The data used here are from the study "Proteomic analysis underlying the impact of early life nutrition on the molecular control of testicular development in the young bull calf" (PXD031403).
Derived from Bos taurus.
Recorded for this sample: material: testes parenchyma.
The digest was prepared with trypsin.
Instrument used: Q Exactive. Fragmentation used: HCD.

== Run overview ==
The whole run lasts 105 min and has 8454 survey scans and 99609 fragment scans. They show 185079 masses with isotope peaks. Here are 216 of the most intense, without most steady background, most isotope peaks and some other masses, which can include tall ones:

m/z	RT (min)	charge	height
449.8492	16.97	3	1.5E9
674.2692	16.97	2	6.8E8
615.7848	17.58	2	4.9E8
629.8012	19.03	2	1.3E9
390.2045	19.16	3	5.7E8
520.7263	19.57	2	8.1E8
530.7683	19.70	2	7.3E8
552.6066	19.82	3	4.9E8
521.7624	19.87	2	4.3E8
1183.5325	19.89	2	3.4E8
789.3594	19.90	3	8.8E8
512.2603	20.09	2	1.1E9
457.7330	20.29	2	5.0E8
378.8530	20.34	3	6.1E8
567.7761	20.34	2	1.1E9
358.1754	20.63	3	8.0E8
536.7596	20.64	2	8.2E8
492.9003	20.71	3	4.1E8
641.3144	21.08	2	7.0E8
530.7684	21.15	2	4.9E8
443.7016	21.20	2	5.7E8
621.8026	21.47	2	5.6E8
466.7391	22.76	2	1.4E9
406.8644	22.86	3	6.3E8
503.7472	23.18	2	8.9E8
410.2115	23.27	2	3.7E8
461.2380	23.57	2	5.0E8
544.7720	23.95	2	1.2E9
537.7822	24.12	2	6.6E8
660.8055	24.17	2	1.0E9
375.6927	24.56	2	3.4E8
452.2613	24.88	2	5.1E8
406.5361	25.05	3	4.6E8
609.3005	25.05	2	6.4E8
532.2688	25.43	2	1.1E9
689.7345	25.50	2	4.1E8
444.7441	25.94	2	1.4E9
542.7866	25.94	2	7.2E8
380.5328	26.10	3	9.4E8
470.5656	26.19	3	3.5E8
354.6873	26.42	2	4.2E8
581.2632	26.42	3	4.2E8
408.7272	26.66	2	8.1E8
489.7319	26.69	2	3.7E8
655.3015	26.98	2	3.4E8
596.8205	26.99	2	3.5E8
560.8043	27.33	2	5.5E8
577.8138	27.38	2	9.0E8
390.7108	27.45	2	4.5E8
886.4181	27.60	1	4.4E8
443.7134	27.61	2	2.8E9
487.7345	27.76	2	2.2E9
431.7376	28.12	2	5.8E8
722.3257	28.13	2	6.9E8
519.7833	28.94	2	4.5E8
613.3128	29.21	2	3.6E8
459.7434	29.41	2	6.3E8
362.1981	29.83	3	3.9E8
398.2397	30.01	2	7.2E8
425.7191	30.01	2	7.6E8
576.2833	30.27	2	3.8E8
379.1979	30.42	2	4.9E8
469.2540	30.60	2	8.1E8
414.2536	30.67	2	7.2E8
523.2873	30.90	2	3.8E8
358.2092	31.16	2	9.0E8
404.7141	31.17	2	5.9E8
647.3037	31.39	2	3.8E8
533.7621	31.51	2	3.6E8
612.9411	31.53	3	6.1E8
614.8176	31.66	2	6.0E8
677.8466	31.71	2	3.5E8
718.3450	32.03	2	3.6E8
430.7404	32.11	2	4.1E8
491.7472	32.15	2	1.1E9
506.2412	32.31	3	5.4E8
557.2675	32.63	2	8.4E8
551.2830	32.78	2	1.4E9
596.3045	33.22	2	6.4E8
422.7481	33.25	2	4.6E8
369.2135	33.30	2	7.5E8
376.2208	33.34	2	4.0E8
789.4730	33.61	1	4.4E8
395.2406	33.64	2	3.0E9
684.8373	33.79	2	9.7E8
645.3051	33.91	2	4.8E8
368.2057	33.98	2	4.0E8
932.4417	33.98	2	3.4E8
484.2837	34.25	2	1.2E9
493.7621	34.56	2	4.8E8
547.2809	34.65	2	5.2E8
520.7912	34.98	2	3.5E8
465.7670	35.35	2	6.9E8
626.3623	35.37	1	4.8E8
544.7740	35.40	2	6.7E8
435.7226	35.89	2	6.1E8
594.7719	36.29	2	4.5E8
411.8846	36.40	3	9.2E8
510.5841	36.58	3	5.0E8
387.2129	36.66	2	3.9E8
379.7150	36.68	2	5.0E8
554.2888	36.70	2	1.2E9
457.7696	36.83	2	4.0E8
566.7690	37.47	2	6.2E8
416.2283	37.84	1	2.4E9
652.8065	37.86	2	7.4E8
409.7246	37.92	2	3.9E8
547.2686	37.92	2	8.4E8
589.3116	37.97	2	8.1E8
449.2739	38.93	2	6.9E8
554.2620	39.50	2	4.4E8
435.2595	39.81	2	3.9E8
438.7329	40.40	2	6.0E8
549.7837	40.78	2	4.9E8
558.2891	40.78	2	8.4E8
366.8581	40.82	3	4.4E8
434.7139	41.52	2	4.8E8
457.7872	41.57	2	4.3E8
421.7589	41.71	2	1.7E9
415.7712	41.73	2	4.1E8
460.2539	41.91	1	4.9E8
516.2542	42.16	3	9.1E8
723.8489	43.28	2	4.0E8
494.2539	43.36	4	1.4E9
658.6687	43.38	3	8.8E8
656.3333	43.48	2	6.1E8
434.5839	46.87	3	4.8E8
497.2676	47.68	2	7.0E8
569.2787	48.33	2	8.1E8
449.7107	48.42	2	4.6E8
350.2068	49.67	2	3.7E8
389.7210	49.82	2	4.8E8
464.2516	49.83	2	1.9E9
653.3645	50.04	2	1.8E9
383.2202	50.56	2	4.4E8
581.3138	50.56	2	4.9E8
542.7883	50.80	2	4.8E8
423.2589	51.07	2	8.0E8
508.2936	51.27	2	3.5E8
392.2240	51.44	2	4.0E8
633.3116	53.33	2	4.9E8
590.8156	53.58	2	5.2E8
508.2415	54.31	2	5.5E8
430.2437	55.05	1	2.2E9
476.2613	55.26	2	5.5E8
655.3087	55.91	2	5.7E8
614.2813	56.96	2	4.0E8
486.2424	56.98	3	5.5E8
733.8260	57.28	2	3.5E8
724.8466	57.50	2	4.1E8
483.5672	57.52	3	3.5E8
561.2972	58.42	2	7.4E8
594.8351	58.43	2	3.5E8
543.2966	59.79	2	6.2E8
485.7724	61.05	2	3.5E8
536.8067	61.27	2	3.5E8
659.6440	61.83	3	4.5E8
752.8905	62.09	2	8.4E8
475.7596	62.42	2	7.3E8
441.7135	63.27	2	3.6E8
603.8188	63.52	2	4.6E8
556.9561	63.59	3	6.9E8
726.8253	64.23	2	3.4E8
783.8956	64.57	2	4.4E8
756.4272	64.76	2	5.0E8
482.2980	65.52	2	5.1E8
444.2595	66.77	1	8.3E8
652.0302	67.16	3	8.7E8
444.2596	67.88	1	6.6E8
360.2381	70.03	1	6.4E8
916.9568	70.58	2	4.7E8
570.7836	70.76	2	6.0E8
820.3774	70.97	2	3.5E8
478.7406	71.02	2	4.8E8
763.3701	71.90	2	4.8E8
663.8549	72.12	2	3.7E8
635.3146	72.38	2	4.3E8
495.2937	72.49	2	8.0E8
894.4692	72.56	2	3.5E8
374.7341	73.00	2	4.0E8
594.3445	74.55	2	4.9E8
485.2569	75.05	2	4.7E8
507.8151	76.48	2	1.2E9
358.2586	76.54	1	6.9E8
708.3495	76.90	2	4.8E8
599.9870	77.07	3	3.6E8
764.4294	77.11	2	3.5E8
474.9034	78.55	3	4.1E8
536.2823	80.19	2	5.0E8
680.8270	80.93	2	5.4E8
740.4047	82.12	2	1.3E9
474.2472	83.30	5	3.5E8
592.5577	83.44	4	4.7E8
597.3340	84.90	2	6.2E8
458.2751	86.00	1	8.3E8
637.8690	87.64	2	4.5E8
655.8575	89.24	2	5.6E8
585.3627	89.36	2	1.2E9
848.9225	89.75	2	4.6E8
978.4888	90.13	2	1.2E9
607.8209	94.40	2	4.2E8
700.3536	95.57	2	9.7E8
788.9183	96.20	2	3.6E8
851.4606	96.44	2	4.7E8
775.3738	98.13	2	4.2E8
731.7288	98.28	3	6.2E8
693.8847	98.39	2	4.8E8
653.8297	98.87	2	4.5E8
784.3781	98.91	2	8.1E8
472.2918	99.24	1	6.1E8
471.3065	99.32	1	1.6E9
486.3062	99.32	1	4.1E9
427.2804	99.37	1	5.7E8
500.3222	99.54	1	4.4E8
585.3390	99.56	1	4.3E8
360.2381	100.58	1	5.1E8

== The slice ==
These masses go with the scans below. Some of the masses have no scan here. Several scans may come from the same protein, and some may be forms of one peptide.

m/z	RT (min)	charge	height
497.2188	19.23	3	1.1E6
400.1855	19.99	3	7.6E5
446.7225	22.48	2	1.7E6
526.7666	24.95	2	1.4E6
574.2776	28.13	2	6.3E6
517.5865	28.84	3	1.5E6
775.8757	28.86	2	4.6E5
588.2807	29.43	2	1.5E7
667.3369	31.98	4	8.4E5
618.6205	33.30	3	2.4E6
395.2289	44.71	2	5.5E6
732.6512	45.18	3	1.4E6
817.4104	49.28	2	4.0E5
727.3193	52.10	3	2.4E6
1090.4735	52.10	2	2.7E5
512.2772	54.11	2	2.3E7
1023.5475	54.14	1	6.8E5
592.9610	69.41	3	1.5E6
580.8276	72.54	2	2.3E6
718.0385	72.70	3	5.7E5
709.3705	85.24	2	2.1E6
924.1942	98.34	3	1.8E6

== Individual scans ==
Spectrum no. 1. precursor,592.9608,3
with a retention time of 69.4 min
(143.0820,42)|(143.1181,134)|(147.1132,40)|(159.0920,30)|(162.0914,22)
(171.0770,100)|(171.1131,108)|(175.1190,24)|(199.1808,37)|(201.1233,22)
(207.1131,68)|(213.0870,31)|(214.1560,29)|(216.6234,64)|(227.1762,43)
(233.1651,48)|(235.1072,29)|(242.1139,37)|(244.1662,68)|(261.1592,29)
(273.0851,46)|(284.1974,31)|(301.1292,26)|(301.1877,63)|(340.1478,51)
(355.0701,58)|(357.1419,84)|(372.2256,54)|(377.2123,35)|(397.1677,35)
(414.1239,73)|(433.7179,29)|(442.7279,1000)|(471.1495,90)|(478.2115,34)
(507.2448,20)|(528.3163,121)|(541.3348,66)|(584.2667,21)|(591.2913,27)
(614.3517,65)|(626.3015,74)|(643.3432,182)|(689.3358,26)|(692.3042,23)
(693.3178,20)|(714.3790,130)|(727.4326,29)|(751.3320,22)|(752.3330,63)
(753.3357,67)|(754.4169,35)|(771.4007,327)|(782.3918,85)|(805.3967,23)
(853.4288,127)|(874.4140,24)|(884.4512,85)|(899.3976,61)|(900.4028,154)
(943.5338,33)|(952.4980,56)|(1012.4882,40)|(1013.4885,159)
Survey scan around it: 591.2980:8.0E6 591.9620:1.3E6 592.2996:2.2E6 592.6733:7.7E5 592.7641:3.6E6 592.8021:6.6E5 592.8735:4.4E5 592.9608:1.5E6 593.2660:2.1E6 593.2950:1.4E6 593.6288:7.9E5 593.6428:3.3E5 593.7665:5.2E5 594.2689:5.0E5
Peptide: FSSAGDFLVAGVGQEHR (confidence 90%)
Labelled peaks:
175.1190,y1
207.1131,a2
235.1072,b2
626.3015,y5
782.3918,y7
853.4288,y8
952.4980,y9

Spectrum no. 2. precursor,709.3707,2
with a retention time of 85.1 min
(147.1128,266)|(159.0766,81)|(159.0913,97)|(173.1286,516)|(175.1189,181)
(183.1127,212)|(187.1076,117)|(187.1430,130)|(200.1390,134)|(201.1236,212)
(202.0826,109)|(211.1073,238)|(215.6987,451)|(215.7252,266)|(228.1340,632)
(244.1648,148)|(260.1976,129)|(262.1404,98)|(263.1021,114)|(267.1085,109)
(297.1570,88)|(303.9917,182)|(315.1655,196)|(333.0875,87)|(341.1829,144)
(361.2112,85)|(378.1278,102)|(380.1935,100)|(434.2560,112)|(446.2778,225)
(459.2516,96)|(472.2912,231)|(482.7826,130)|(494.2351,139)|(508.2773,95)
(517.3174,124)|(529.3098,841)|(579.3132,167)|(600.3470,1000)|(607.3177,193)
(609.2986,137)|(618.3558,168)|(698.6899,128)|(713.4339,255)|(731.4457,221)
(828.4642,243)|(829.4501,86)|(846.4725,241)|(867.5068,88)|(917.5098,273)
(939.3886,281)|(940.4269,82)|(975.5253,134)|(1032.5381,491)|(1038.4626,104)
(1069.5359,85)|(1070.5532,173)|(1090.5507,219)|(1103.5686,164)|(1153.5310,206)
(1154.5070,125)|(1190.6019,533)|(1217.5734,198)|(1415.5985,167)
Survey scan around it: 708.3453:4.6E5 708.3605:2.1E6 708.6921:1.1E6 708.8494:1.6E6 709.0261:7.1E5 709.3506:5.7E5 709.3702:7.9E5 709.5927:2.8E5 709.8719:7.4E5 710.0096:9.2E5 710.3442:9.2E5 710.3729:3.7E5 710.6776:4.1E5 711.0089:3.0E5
Peptide: LNSADADLTAWIK (confidence 99%)
Labelled peaks:
147.1128,y1
159.0766,internal SA
159.0913,imm(W)
200.1390,a2
202.0826,internal NS
211.1073,b2-NH3
228.1340,b2
260.1976,y2
297.1570,b3-H2O
315.1655,b3
446.2778,y3
459.2516,y8(2+)
517.3174,y4
600.3470,y5-H2O
618.3558,y5
713.4339,y6-H2O
731.4457,y6
828.4642,y7-H2O
829.4501,y7-NH3
846.4725,y7
917.5098,y8
1032.5381,y9
1103.5686,y10
1190.6019,y11
Another precursor seems to contribute: EHINLGC[Carbamidomethyl]DVDFDIAGPSIR/3 at m/z 710.01, with y1 175.1189, b2 267.1085, b3 380.1935, y4 472.2912, b4 494.2351, y5 529.3098, b5 607.3177, y9 975.5253, b9 1038.4626, y10 1090.5507, b12 1415.5985

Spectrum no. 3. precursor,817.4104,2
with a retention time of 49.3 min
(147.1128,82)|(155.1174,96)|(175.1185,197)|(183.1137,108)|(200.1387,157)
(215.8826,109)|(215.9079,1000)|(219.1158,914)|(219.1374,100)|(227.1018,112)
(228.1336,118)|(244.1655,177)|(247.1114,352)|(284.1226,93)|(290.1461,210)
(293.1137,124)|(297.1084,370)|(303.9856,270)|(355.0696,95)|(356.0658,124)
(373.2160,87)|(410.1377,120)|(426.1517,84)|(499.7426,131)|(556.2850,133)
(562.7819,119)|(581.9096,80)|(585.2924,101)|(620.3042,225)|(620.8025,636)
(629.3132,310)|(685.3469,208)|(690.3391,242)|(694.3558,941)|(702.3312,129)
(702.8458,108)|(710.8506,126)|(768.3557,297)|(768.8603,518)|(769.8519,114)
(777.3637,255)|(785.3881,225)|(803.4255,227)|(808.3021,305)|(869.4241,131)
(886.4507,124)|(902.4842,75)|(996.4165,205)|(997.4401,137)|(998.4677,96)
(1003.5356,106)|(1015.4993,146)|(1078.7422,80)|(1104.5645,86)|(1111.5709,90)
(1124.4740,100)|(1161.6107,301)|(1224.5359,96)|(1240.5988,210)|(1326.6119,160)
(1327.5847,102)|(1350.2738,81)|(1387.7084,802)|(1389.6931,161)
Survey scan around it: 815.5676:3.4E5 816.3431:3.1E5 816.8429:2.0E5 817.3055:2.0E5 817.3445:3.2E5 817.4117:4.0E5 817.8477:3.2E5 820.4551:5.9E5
Peptide: M[Oxidation]VPEGTTVLSETPTR (confidence 99%)
Labelled peaks:
175.1185,y1
183.1137,b2-CH4SO
219.1158,a2
247.1114,b2
284.1226,internal PEG
373.2160,y3
585.2924,y5-H2O
685.3469,y13-H2O(2+)
690.3391,y6
694.3558,y13(2+)
803.4255,y7
902.4842,y8
1003.5356,y9
1161.6107,y11
1387.7084,y13

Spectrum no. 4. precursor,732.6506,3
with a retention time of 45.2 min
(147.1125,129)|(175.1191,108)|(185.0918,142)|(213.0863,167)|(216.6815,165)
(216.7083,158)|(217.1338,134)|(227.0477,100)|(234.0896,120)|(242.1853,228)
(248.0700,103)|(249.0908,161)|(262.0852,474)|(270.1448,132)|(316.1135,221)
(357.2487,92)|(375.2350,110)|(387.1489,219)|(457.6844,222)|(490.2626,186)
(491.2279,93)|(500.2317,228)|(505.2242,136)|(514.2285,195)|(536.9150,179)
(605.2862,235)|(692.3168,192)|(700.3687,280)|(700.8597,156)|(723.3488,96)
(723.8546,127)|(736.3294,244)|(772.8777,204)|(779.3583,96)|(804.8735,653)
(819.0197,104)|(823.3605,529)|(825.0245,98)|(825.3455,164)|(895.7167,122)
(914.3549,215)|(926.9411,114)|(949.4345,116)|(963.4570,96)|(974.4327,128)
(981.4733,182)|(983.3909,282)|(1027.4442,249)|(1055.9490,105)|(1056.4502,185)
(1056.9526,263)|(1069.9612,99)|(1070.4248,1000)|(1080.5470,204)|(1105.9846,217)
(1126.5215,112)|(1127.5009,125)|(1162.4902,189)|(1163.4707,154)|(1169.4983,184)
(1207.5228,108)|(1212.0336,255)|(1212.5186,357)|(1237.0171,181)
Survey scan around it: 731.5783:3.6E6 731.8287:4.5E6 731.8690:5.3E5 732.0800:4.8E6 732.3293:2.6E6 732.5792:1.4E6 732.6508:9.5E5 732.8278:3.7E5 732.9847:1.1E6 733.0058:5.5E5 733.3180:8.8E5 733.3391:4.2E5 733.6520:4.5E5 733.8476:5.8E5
Peptide: M[Oxidation]TVDEHGQLVSC[Carbamidomethyl]SMDDTVR (confidence 99%)
Labelled peaks:
175.1191,y1
185.0918,b2-CH4SO
249.0908,b2
375.2350,y3
457.6844,b8(2+)
490.2626,y4
505.2242,b9-H2O(2+)
514.2285,b9(2+)
605.2862,y5
736.3294,y6
823.3605,y7
963.4570,b9-CH4SO
974.4327,y17(2+)
983.3909,y8
1027.4442,b9
1070.4248,y9
1126.5215,b10
1169.4983,y10

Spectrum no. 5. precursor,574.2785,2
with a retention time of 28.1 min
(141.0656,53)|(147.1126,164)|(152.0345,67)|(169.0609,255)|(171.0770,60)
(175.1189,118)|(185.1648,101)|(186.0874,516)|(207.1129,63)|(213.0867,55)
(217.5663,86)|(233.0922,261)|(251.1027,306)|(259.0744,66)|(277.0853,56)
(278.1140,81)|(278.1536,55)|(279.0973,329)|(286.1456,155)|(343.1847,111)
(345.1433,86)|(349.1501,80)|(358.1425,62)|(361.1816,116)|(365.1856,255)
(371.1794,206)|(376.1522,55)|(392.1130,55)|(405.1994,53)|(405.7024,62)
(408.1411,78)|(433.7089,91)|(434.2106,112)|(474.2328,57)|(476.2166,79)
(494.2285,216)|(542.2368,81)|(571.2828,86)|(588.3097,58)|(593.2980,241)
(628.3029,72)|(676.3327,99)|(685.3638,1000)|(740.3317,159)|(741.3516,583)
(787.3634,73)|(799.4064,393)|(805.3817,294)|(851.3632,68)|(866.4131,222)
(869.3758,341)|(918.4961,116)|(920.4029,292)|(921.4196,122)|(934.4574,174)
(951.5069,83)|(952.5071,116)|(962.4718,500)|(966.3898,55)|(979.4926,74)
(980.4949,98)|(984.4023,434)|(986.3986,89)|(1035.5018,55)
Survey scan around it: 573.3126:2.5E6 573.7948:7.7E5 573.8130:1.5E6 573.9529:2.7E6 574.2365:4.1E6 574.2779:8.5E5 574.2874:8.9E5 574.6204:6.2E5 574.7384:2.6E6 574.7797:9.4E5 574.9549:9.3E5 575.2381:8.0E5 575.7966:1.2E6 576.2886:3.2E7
Peptide: GQYNPNLGER (confidence 99%)
Labelled peaks:
169.0609,b2-NH3
175.1189,y1
186.0874,b2
343.1847,y6(2+)
349.1501,b3
361.1816,y3
542.2368,b5-H2O
571.2828,y5-NH3
588.3097,y5
685.3638,y6
799.4064,y7
962.4718,y8
Another precursor seems to contribute: YDEM[Oxidation]VESMK/2 at m/z 574.24, with y1 147.1126, y2 278.1536, b2 279.0973, y3 365.1856, b3 408.1411, y4 494.2285, y5 593.2980, y6 740.3317, y7 869.3758, y8 984.4023

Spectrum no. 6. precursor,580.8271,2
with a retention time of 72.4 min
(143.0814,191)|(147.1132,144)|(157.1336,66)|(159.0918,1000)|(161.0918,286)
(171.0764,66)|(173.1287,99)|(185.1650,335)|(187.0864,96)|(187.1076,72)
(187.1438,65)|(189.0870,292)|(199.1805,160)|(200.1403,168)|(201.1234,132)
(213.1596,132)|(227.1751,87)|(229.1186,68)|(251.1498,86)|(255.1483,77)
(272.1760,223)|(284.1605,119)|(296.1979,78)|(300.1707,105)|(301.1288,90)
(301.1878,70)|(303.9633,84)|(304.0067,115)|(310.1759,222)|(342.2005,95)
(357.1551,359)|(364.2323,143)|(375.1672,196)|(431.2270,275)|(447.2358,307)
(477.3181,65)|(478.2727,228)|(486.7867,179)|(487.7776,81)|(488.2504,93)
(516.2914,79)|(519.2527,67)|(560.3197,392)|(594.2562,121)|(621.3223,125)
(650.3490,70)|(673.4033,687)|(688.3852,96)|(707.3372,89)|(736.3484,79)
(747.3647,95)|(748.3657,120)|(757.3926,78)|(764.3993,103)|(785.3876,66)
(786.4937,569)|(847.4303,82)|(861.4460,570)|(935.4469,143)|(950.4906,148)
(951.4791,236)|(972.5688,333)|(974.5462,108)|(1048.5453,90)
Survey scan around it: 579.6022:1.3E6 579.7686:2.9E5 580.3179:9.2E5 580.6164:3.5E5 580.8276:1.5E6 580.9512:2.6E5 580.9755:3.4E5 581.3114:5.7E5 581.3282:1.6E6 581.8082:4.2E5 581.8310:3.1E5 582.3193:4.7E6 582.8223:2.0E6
Peptide: STWLILHYK (confidence 99%)
Labelled peaks:
147.1132,y1
159.0918,imm(W)
161.0918,a2
171.0764,b2-H2O
189.0870,b2
251.1498,internal LH
272.1760,internal WL-CO
300.1707,internal WL
301.1288,internal HY
310.1759,y2
357.1551,b3-H2O
364.2323,internal ILH
375.1672,b3
447.2358,y3
477.3181,internal LILH
478.2727,y7-NH3(2+)
486.7867,y7(2+)
488.2504,b4
560.3197,y4
673.4033,y5
786.4937,y6
972.5688,y7
Another precursor seems to contribute: ILDILGETC[Carbamidomethyl]K/2 at m/z 581.31, with b2 227.1751, b3 342.2005, y5 594.2562, y6 707.3372, y8 935.4469

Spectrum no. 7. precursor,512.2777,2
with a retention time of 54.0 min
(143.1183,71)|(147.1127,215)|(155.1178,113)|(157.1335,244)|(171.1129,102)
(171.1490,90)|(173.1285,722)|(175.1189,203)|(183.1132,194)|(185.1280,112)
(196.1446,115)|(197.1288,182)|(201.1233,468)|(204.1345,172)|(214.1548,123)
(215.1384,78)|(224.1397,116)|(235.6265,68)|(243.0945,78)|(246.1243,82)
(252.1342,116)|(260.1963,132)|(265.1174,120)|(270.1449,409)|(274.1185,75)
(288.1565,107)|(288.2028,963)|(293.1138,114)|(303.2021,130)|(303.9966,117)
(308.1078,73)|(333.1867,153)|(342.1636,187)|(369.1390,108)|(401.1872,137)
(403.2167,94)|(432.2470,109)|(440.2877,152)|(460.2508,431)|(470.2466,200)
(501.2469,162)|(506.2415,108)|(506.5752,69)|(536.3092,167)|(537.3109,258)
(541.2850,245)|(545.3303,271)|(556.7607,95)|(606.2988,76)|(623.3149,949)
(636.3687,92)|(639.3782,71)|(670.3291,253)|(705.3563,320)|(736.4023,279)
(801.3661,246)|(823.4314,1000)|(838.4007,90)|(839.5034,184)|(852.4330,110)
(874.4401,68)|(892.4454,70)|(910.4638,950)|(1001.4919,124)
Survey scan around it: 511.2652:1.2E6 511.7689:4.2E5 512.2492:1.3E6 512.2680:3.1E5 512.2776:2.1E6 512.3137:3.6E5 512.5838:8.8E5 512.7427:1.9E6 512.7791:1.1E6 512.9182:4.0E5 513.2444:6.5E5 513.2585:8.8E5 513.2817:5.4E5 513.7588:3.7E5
Peptide: ISSLYGDLR (confidence 99%)
Labelled peaks:
173.1285,a2
175.1189,y1
183.1132,b2-H2O
201.1233,b2
270.1449,b3-H2O
288.1565,b3
288.2028,y2
403.2167,y7-H2O(2+)
460.2508,y4
623.3149,y5
736.4023,y6
823.4314,y7
892.4454,y8-H2O
910.4638,y8
Another precursor seems to contribute: GDFC[Carbamidomethyl]IEVGK/2 at m/z 512.74, with y1 147.1127, y2 204.1345, y3 303.2021, y4 432.2470, y5 545.3303, y6 705.3563, y7 852.4330

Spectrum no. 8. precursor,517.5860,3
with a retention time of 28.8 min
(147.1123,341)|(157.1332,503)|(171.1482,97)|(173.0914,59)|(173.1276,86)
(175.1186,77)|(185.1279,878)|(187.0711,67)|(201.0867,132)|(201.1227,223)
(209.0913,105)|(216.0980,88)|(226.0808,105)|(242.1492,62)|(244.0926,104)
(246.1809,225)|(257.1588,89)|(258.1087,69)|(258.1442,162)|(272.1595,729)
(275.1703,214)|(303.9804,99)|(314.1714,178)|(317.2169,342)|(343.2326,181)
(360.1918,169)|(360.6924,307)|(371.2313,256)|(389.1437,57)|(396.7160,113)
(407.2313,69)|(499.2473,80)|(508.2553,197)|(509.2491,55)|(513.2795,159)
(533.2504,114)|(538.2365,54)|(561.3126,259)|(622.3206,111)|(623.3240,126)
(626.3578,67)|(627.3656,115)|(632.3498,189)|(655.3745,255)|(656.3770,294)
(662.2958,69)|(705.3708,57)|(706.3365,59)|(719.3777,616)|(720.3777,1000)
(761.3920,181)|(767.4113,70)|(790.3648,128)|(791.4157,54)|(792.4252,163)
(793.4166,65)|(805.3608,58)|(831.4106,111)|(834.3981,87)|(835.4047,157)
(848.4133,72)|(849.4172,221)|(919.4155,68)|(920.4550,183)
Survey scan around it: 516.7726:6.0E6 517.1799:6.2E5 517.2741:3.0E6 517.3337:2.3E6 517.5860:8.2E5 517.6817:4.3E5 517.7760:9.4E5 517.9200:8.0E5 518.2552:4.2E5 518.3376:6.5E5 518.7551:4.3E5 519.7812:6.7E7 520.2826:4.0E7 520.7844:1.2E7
Peptide: HVGPLGAEAGEGEAEK (confidence 90%)
Labelled peaks:
147.1123,y1
258.1442,y2-H2O
533.2504,y5
561.3126,b6
632.3498,b7
662.2958,y6
761.3920,b8
Another precursor seems to contribute: LAEPSQM[Oxidation]LK/2 at m/z 516.77, with b2 185.1279, b3 314.1714, y3 407.2313, y5 622.3206, y6 719.3777, y7 848.4133

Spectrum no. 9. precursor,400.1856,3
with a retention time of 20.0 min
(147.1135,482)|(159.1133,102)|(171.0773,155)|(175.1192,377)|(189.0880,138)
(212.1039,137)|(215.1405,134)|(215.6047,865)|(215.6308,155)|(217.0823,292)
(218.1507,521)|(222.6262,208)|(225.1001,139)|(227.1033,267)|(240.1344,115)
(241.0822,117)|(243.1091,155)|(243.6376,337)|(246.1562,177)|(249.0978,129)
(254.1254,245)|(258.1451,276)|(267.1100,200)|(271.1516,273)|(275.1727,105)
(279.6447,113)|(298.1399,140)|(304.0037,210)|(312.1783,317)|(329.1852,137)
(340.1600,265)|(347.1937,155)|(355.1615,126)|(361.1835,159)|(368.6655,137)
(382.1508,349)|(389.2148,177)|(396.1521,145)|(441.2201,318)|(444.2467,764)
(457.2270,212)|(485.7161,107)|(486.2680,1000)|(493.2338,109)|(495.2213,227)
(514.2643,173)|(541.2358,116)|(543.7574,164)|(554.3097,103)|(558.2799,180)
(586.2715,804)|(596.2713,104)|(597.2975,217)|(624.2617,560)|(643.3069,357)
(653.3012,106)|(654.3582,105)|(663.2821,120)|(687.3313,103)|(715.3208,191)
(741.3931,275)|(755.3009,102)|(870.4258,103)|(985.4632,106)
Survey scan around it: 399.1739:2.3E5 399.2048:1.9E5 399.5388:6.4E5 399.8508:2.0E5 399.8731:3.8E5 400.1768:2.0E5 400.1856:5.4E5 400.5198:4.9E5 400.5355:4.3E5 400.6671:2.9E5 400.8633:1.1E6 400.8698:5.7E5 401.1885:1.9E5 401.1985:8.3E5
Peptide: VEHEEMPEAK (confidence 99%)
Labelled peaks:
147.1135,y1
218.1507,y2
222.6262,y4(2+)
298.1399,internal PEA
329.1852,y3-H2O
347.1937,y3
396.1521,internal EHE
444.2467,y4
485.7161,y8(2+)
495.2213,b4
541.2358,y9-H2O(2+)
596.2713,a5
624.2617,b5
755.3009,b6
Another precursor seems to contribute: ERVEELEHR/3 at m/z 399.54, with y1 175.1192, y2 312.1783, y3 441.2201, b4 514.2643, y4 554.3097, b5 643.3069

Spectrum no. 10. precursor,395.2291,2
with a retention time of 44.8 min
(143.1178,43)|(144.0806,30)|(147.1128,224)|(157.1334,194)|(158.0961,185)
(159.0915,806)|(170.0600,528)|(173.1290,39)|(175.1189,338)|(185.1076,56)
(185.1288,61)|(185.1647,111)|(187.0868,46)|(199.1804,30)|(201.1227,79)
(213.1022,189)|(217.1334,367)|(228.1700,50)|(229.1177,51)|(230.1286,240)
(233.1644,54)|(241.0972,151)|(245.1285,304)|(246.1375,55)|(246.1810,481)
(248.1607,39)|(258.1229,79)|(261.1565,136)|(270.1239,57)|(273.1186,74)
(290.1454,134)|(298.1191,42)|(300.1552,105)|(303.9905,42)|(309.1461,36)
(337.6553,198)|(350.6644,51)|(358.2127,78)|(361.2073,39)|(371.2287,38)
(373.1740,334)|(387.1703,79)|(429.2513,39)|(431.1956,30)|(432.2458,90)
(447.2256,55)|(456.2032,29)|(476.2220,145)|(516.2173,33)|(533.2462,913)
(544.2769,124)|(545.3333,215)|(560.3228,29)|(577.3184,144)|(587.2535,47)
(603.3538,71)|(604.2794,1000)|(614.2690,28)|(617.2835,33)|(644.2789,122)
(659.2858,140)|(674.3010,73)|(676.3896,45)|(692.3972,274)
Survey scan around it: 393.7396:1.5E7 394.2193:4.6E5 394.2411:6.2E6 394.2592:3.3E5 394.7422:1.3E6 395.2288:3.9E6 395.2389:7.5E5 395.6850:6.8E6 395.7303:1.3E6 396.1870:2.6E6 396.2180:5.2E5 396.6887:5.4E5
Peptide: PFIADVK (confidence 99%)
Labelled peaks:
147.1128,y1
217.1334,a2
228.1700,y2-H2O
245.1285,b2
246.1810,y2
300.1552,internal IAD
358.2127,b3
361.2073,y3
429.2513,b4
432.2458,y4
447.2256,internal FIAD
544.2769,b5
545.3333,y5
692.3972,y6

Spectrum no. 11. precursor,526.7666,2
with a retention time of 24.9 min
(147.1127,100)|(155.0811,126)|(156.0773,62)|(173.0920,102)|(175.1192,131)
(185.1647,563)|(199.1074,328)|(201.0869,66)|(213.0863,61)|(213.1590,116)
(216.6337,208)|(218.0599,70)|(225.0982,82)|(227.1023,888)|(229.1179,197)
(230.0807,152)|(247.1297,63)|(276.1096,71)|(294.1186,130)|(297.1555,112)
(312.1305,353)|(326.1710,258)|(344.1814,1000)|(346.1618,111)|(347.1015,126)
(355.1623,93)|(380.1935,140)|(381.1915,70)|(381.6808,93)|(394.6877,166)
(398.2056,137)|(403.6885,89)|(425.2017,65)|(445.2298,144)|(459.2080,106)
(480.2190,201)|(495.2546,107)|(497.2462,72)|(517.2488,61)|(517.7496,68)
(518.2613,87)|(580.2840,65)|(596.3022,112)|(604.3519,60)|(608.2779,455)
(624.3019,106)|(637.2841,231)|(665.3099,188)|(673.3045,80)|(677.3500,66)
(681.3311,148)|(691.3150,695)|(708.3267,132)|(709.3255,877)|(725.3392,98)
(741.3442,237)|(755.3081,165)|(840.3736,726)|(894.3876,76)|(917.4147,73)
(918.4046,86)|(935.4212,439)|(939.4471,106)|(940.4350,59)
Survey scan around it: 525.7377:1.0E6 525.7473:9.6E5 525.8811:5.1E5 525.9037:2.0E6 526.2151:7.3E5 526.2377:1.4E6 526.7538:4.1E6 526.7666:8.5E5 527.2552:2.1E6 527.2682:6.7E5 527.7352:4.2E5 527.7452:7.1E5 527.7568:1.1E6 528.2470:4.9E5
Peptide: LVDETGQYK (confidence 99%)
Labelled peaks:
147.1127,y1
185.1647,a2
213.1590,b2
495.2546,y4
596.3022,y5
708.3267,y6-NH3
725.3392,y6
840.3736,y7
939.4471,y8
Another precursor seems to contribute: SSHPAQTPEV/2 at m/z 526.75, with y2 247.1297, b3 312.1305, y3 344.1814, y4 445.2298, b5 480.2190, b6 608.2779, b7 709.3255, b9 935.4212

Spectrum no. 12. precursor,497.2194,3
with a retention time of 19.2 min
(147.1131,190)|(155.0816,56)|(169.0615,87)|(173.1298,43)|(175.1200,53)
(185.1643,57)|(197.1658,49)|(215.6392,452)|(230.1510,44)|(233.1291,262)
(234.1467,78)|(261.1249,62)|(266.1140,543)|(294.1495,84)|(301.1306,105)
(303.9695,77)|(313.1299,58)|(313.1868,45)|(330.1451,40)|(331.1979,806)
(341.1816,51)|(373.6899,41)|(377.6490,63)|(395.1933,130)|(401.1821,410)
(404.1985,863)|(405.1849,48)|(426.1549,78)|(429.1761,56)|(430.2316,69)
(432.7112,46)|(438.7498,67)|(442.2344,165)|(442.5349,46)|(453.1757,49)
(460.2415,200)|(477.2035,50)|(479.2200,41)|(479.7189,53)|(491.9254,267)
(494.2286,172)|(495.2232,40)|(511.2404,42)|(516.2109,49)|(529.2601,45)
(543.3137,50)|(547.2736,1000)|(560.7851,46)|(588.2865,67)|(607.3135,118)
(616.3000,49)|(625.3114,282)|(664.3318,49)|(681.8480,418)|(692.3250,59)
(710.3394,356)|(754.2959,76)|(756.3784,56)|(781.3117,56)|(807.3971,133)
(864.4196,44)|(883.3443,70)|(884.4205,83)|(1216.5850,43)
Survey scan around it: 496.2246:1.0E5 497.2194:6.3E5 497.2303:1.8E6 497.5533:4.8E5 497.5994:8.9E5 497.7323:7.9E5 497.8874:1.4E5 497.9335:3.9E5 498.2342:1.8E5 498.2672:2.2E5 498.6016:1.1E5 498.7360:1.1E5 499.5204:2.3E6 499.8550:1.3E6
Peptide: C[Carbamidomethyl]QHAQEELAEM[Oxidation]K (confidence 90%)
Labelled peaks:
147.1131,y1
230.1510,y2-CH4SO
294.1495,y2
313.1299,b5(2+)
377.6490,b6(2+)
405.1849,y3-H2O
426.1549,b3
430.2316,y4-CH4SO
477.2035,y4-NH3
494.2286,y4
543.3137,y5-CH4SO
607.3135,y5
754.2959,b6
883.3443,b7
Another precursor seems to contribute: EGPYSEPSK/2 at m/z 497.23, with y2 234.1467, y3 331.1979, y4 460.2415, y5 547.2736, y6 710.3394

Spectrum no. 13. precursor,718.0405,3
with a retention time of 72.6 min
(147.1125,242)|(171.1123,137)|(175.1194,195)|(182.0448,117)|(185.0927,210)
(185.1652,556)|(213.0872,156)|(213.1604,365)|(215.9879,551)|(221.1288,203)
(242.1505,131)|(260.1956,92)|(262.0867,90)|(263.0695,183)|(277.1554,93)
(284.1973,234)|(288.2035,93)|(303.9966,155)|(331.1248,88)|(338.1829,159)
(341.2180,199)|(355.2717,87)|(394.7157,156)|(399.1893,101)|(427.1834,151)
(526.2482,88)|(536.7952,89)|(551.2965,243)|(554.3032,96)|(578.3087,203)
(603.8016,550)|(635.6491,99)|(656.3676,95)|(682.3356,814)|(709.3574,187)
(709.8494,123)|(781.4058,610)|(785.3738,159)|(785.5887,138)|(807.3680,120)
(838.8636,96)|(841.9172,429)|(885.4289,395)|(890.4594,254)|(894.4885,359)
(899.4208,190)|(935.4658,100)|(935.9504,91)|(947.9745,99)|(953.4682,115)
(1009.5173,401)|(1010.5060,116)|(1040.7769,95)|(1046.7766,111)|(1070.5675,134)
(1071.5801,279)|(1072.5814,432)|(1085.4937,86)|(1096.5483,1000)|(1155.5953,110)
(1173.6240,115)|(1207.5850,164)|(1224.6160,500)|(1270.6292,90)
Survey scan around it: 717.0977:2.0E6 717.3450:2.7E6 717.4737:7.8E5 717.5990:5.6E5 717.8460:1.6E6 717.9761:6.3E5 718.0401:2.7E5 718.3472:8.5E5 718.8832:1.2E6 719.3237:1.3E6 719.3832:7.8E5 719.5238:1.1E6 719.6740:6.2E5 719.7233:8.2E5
Peptide: LGLVSPESVDTYSHLHELR (confidence 90%)
Labelled peaks:
171.1123,b2
175.1194,y1
284.1973,b3
288.2035,y2
554.3032,y4
578.3087,y9(2+)
841.9172,y14(2+)
885.4289,y15(2+)
1155.5953,y9
1270.6292,y10
Another precursor seems to contribute: VLQSDLVMNVYR/2 at m/z 718.88, with b2 213.1604, y2 338.1829, b3 341.2180, y4 551.2965, b6 656.3676, y5 682.3356, y6 781.4058, y7 894.4885, y8 1009.5173, y9 1096.5483

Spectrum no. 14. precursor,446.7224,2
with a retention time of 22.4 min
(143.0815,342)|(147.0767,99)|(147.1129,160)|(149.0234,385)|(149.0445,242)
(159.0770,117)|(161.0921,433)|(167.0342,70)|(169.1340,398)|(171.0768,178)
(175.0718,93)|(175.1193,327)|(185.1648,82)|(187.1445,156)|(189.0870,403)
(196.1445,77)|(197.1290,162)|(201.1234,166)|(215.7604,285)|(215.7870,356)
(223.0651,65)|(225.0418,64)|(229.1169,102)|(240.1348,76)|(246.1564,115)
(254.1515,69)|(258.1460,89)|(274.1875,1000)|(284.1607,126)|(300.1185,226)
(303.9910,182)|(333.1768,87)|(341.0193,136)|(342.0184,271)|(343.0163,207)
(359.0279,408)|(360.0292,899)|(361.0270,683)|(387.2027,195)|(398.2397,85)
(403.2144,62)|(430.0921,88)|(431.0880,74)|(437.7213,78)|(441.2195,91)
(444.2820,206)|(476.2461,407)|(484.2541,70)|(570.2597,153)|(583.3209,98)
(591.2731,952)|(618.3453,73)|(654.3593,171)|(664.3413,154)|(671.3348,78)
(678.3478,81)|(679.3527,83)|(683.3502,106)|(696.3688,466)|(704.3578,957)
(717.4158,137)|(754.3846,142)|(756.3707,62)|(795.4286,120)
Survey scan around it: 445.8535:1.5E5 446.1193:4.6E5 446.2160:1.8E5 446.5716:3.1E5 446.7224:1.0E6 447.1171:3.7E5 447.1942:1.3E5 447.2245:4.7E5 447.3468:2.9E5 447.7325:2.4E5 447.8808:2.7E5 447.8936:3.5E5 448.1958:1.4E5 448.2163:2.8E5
Peptide: STLDSDVR (confidence 99%)
Labelled peaks:
161.0921,a2
171.0768,b2-H2O
175.1193,y1
189.0870,b2
274.1875,y2
284.1607,b3-H2O
437.7213,p-H2O(2+)
476.2461,y4
591.2731,y5
704.3578,y6

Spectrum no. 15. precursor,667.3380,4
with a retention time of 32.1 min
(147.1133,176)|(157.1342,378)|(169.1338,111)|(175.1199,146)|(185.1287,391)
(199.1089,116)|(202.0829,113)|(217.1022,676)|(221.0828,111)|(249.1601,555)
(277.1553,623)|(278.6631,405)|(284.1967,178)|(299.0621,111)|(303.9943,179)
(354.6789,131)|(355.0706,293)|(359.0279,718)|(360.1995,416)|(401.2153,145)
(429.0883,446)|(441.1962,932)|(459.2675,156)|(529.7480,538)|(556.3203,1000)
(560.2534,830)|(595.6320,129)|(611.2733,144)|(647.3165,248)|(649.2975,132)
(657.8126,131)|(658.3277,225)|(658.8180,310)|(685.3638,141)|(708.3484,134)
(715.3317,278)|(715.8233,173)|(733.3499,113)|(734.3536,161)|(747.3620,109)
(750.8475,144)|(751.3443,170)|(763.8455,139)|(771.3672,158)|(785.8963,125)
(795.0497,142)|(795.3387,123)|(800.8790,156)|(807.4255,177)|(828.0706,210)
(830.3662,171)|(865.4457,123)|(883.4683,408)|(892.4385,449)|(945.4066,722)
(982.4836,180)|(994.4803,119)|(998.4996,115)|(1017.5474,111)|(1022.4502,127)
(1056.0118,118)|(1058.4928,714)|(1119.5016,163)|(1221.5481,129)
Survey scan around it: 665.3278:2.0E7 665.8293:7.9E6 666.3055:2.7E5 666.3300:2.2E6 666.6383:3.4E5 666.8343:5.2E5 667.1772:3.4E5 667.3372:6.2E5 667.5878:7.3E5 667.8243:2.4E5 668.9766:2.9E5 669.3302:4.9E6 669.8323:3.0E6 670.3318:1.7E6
Peptide: ALVAPHVNNHHNHQVDPTEPVGGAR (confidence 90%)
Labelled peaks:
157.1342,a2
175.1199,y1
185.1287,b2
278.6631,y6(2+)
284.1967,b3
360.1995,y4
459.2675,y5
556.3203,y6
685.3638,y7
771.3672,y21(3+)
795.0497,y22(3+)
828.0706,y23(3+)
865.4457,y9-H2O
883.4683,y9
892.4385,b16(2+)
982.4836,b18-H2O(2+)
998.4996,y10
1056.0118,b19(2+)

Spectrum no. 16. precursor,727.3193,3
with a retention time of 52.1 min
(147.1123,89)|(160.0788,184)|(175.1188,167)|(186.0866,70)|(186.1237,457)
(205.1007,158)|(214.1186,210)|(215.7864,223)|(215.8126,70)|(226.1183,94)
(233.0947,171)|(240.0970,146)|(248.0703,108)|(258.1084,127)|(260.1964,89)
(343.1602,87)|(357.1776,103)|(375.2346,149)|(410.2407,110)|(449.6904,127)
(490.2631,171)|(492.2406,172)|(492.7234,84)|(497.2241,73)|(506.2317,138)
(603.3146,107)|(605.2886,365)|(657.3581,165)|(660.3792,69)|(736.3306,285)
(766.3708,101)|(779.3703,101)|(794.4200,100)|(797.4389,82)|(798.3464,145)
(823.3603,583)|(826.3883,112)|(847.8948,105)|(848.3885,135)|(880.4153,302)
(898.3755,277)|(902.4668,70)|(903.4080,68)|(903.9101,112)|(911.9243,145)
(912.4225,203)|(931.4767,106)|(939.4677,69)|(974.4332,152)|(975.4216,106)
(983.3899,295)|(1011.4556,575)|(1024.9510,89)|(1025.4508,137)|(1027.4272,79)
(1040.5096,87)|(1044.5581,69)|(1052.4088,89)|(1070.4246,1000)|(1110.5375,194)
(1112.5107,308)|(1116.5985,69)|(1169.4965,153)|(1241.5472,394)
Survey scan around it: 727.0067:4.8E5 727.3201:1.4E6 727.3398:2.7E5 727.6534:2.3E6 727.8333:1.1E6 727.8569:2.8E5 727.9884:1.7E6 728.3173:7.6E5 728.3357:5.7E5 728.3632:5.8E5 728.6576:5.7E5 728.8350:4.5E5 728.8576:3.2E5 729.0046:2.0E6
Against scan 4, the neutral mass is about 15.99 Da lighter. Recurring here: that scan's y4, y5, y6, y7, y8, y9, y10 and y17(2+). Moved by the same mass, divided by the ion's charge: scan 4's b2 to 233.0947, b8(2+) to 449.6904, b9 to 1011.4556, b9(2+) to 506.2317, b10 to 1110.5375.
Peptide: MTVDEHGQLVSC[Carbamidomethyl]SMDDTVR (confidence 99%)
Labelled peaks:
175.1188,y1
186.0866,internal GQ
205.1007,a2
233.0947,b2
248.0703,internal SC[Carbamidomethyl]
375.2346,y3
449.6904,b8(2+)
490.2631,y4
497.2241,b9-H2O(2+)
506.2317,b9(2+)
605.2886,y5
736.3306,y6
823.3603,y7
898.3755,b8
974.4332,y17(2+)
983.3899,y8
1011.4556,b9
1024.9510,y18(2+)
1025.4508,y18(2+) M+1
1052.4088,y9-H2O
1070.4246,y9
1110.5375,b10
1169.4965,y10
Another precursor seems to contribute: NVETMNYADIER/2 at m/z 727.83, with b2 214.1186, b3 343.1602, y6 766.3708, y7 880.4153, y9 1112.5107, y10 1241.5472

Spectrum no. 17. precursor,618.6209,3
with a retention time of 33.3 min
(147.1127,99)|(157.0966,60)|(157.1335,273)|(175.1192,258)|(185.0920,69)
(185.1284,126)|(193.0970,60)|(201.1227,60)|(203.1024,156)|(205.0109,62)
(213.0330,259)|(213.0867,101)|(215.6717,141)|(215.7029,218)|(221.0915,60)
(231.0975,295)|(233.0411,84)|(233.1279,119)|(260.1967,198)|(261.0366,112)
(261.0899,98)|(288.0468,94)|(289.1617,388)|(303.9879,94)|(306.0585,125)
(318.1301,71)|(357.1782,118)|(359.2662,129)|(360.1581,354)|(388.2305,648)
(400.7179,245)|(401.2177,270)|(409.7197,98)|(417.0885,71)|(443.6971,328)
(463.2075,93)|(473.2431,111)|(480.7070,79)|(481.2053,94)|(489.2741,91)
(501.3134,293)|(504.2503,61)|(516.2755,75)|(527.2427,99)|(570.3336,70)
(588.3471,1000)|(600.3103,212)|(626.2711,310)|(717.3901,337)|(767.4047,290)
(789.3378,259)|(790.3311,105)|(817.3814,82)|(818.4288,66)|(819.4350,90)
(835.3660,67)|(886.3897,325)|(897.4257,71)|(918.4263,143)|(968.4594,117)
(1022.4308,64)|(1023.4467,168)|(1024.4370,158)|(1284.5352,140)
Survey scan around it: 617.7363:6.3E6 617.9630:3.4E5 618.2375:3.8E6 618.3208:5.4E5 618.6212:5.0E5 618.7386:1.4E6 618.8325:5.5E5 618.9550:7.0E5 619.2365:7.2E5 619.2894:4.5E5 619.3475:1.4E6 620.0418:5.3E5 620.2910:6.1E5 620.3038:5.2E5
Peptide: ALEQKPDDAPYYC[Carbamidomethyl]QR (confidence 99%)
Labelled peaks:
157.1335,a2
175.1192,y1
185.1284,b2
443.6971,y6(2+)
463.2075,y3
570.3336,b5
626.2711,y4
789.3378,y5
835.3660,y13(2+)
886.3897,y6
897.4257,b8
968.4594,b9
1284.5352,y10

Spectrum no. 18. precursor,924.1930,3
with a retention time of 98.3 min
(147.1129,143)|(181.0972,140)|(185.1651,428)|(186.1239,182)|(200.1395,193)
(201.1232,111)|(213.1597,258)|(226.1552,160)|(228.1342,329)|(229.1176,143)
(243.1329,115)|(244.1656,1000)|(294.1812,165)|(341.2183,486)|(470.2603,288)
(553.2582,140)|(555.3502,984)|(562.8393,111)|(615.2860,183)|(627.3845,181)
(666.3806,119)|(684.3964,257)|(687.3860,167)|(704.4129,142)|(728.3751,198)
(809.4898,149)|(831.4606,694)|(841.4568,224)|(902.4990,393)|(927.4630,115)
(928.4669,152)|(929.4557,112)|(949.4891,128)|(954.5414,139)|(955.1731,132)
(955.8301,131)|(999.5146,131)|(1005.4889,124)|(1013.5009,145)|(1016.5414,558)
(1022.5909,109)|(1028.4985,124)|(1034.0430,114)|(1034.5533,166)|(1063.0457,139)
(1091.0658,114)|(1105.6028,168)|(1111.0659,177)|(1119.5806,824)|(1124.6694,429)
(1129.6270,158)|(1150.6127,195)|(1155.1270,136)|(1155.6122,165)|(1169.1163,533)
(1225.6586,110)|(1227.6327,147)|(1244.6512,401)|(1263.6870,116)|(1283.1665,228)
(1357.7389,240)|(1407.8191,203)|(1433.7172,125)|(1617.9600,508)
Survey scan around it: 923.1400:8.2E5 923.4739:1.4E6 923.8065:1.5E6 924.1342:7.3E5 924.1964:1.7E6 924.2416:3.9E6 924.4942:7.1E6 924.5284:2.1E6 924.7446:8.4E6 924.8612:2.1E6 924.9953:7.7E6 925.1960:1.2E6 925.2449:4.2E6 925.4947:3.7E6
Peptide: NLLEISGPETVPLPSVPSISLPSKPAK (confidence 85%) or something else (confidence 15%)
Labelled peaks:
147.1129,y1
200.1395,a2
201.1232,y2-NH3
228.1342,b2
341.2183,b3
470.2603,b4
562.8393,y11(2+)
627.3845,y6
704.4129,y14(2+)
809.4898,y16(2+)
1022.5909,y20(2+)
1124.6694,y11
1407.8191,y14
1617.9600,y16
Another precursor seems to contribute: LVQFQAPHLAGPHLGLESGNGGGVIDLNAFEPTLPK/4 at m/z 924.24, with b2 213.1597, y2 244.1656, y5 555.3502, y6 684.3964, b6 687.3860, y7 831.4606, y8 902.4990, y9 1016.5414, y10 1129.6270, y11 1244.6512, y12 1357.7389

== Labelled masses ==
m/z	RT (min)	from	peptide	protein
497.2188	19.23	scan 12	C[Carbamidomethyl]QHAQEELAEM[Oxidation]K	RAI14
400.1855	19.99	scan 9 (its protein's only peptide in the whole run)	VEHEEMPEAK	C19H17orf75 (rests on one peptide)
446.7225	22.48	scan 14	STLDSDVR	RAI14
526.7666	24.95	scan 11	LVDETGQYK	SLC16A7
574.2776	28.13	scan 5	GQYNPNLGER	PEG10
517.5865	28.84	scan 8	HVGPLGAEAGEGEAEK	PPP1R18
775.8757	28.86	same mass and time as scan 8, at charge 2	HVGPLGAEAGEGEAEK	PPP1R18
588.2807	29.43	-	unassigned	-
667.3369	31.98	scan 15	ALVAPHVNNHHNHQVDPTEPVGGAR	PEG10
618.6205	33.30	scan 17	ALEQKPDDAPYYC[Carbamidomethyl]QR	SUGT1
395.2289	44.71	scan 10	PFIADVK	SUGT1
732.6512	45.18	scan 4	M[Oxidation]TVDEHGQLVSC[Carbamidomethyl]SMDDTVR	WDR1
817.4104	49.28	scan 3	M[Oxidation]VPEGTTVLSETPTR	PPP1R18
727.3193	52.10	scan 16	MTVDEHGQLVSC[Carbamidomethyl]SMDDTVR	WDR1
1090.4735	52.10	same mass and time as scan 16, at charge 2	MTVDEHGQLVSC[Carbamidomethyl]SMDDTVR	WDR1
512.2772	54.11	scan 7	ISSLYGDLR	SDHA
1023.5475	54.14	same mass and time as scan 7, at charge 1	ISSLYGDLR	SDHA
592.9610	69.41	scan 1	FSSAGDFLVAGVGQEHR	RRP9
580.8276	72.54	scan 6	STWLILHYK	CYB5A
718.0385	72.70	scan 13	LGLVSPESVDTYSHLHELR	RAI14
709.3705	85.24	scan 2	LNSADADLTAWIK	SUGT1
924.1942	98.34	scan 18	NLLEISGPETVPLPSVPSISLPSKPAK	CHMP4B

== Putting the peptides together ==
- Scans 2, 10 and 17: 3 peptides of Protein SGT1 homolog (SUGT1, Q2KIK0). These scans cover residues 38-52, 109-121 and 241-247 of its 338 residues.
- Scans 3 and 8: 2 peptides of Protein phosphatase 1 regulatory subunit 18 (PPP1R18, A0AAF6DLE0). These scans cover residues 280-294 and 360-375 of its 646 residues.
- Scans 5 and 15: 2 peptides of Paternally expressed 10 (PEG10, A0AAA9TQR4). These scans cover residues 73-82 and 334-358 of its 787 residues.
- Scans 12, 13 and 14: 3 peptides of Retinoic acid induced 14 (RAI14, F1N0H4). These scans cover residues 468-475, 553-571 and 901-912 of its 1025 residues.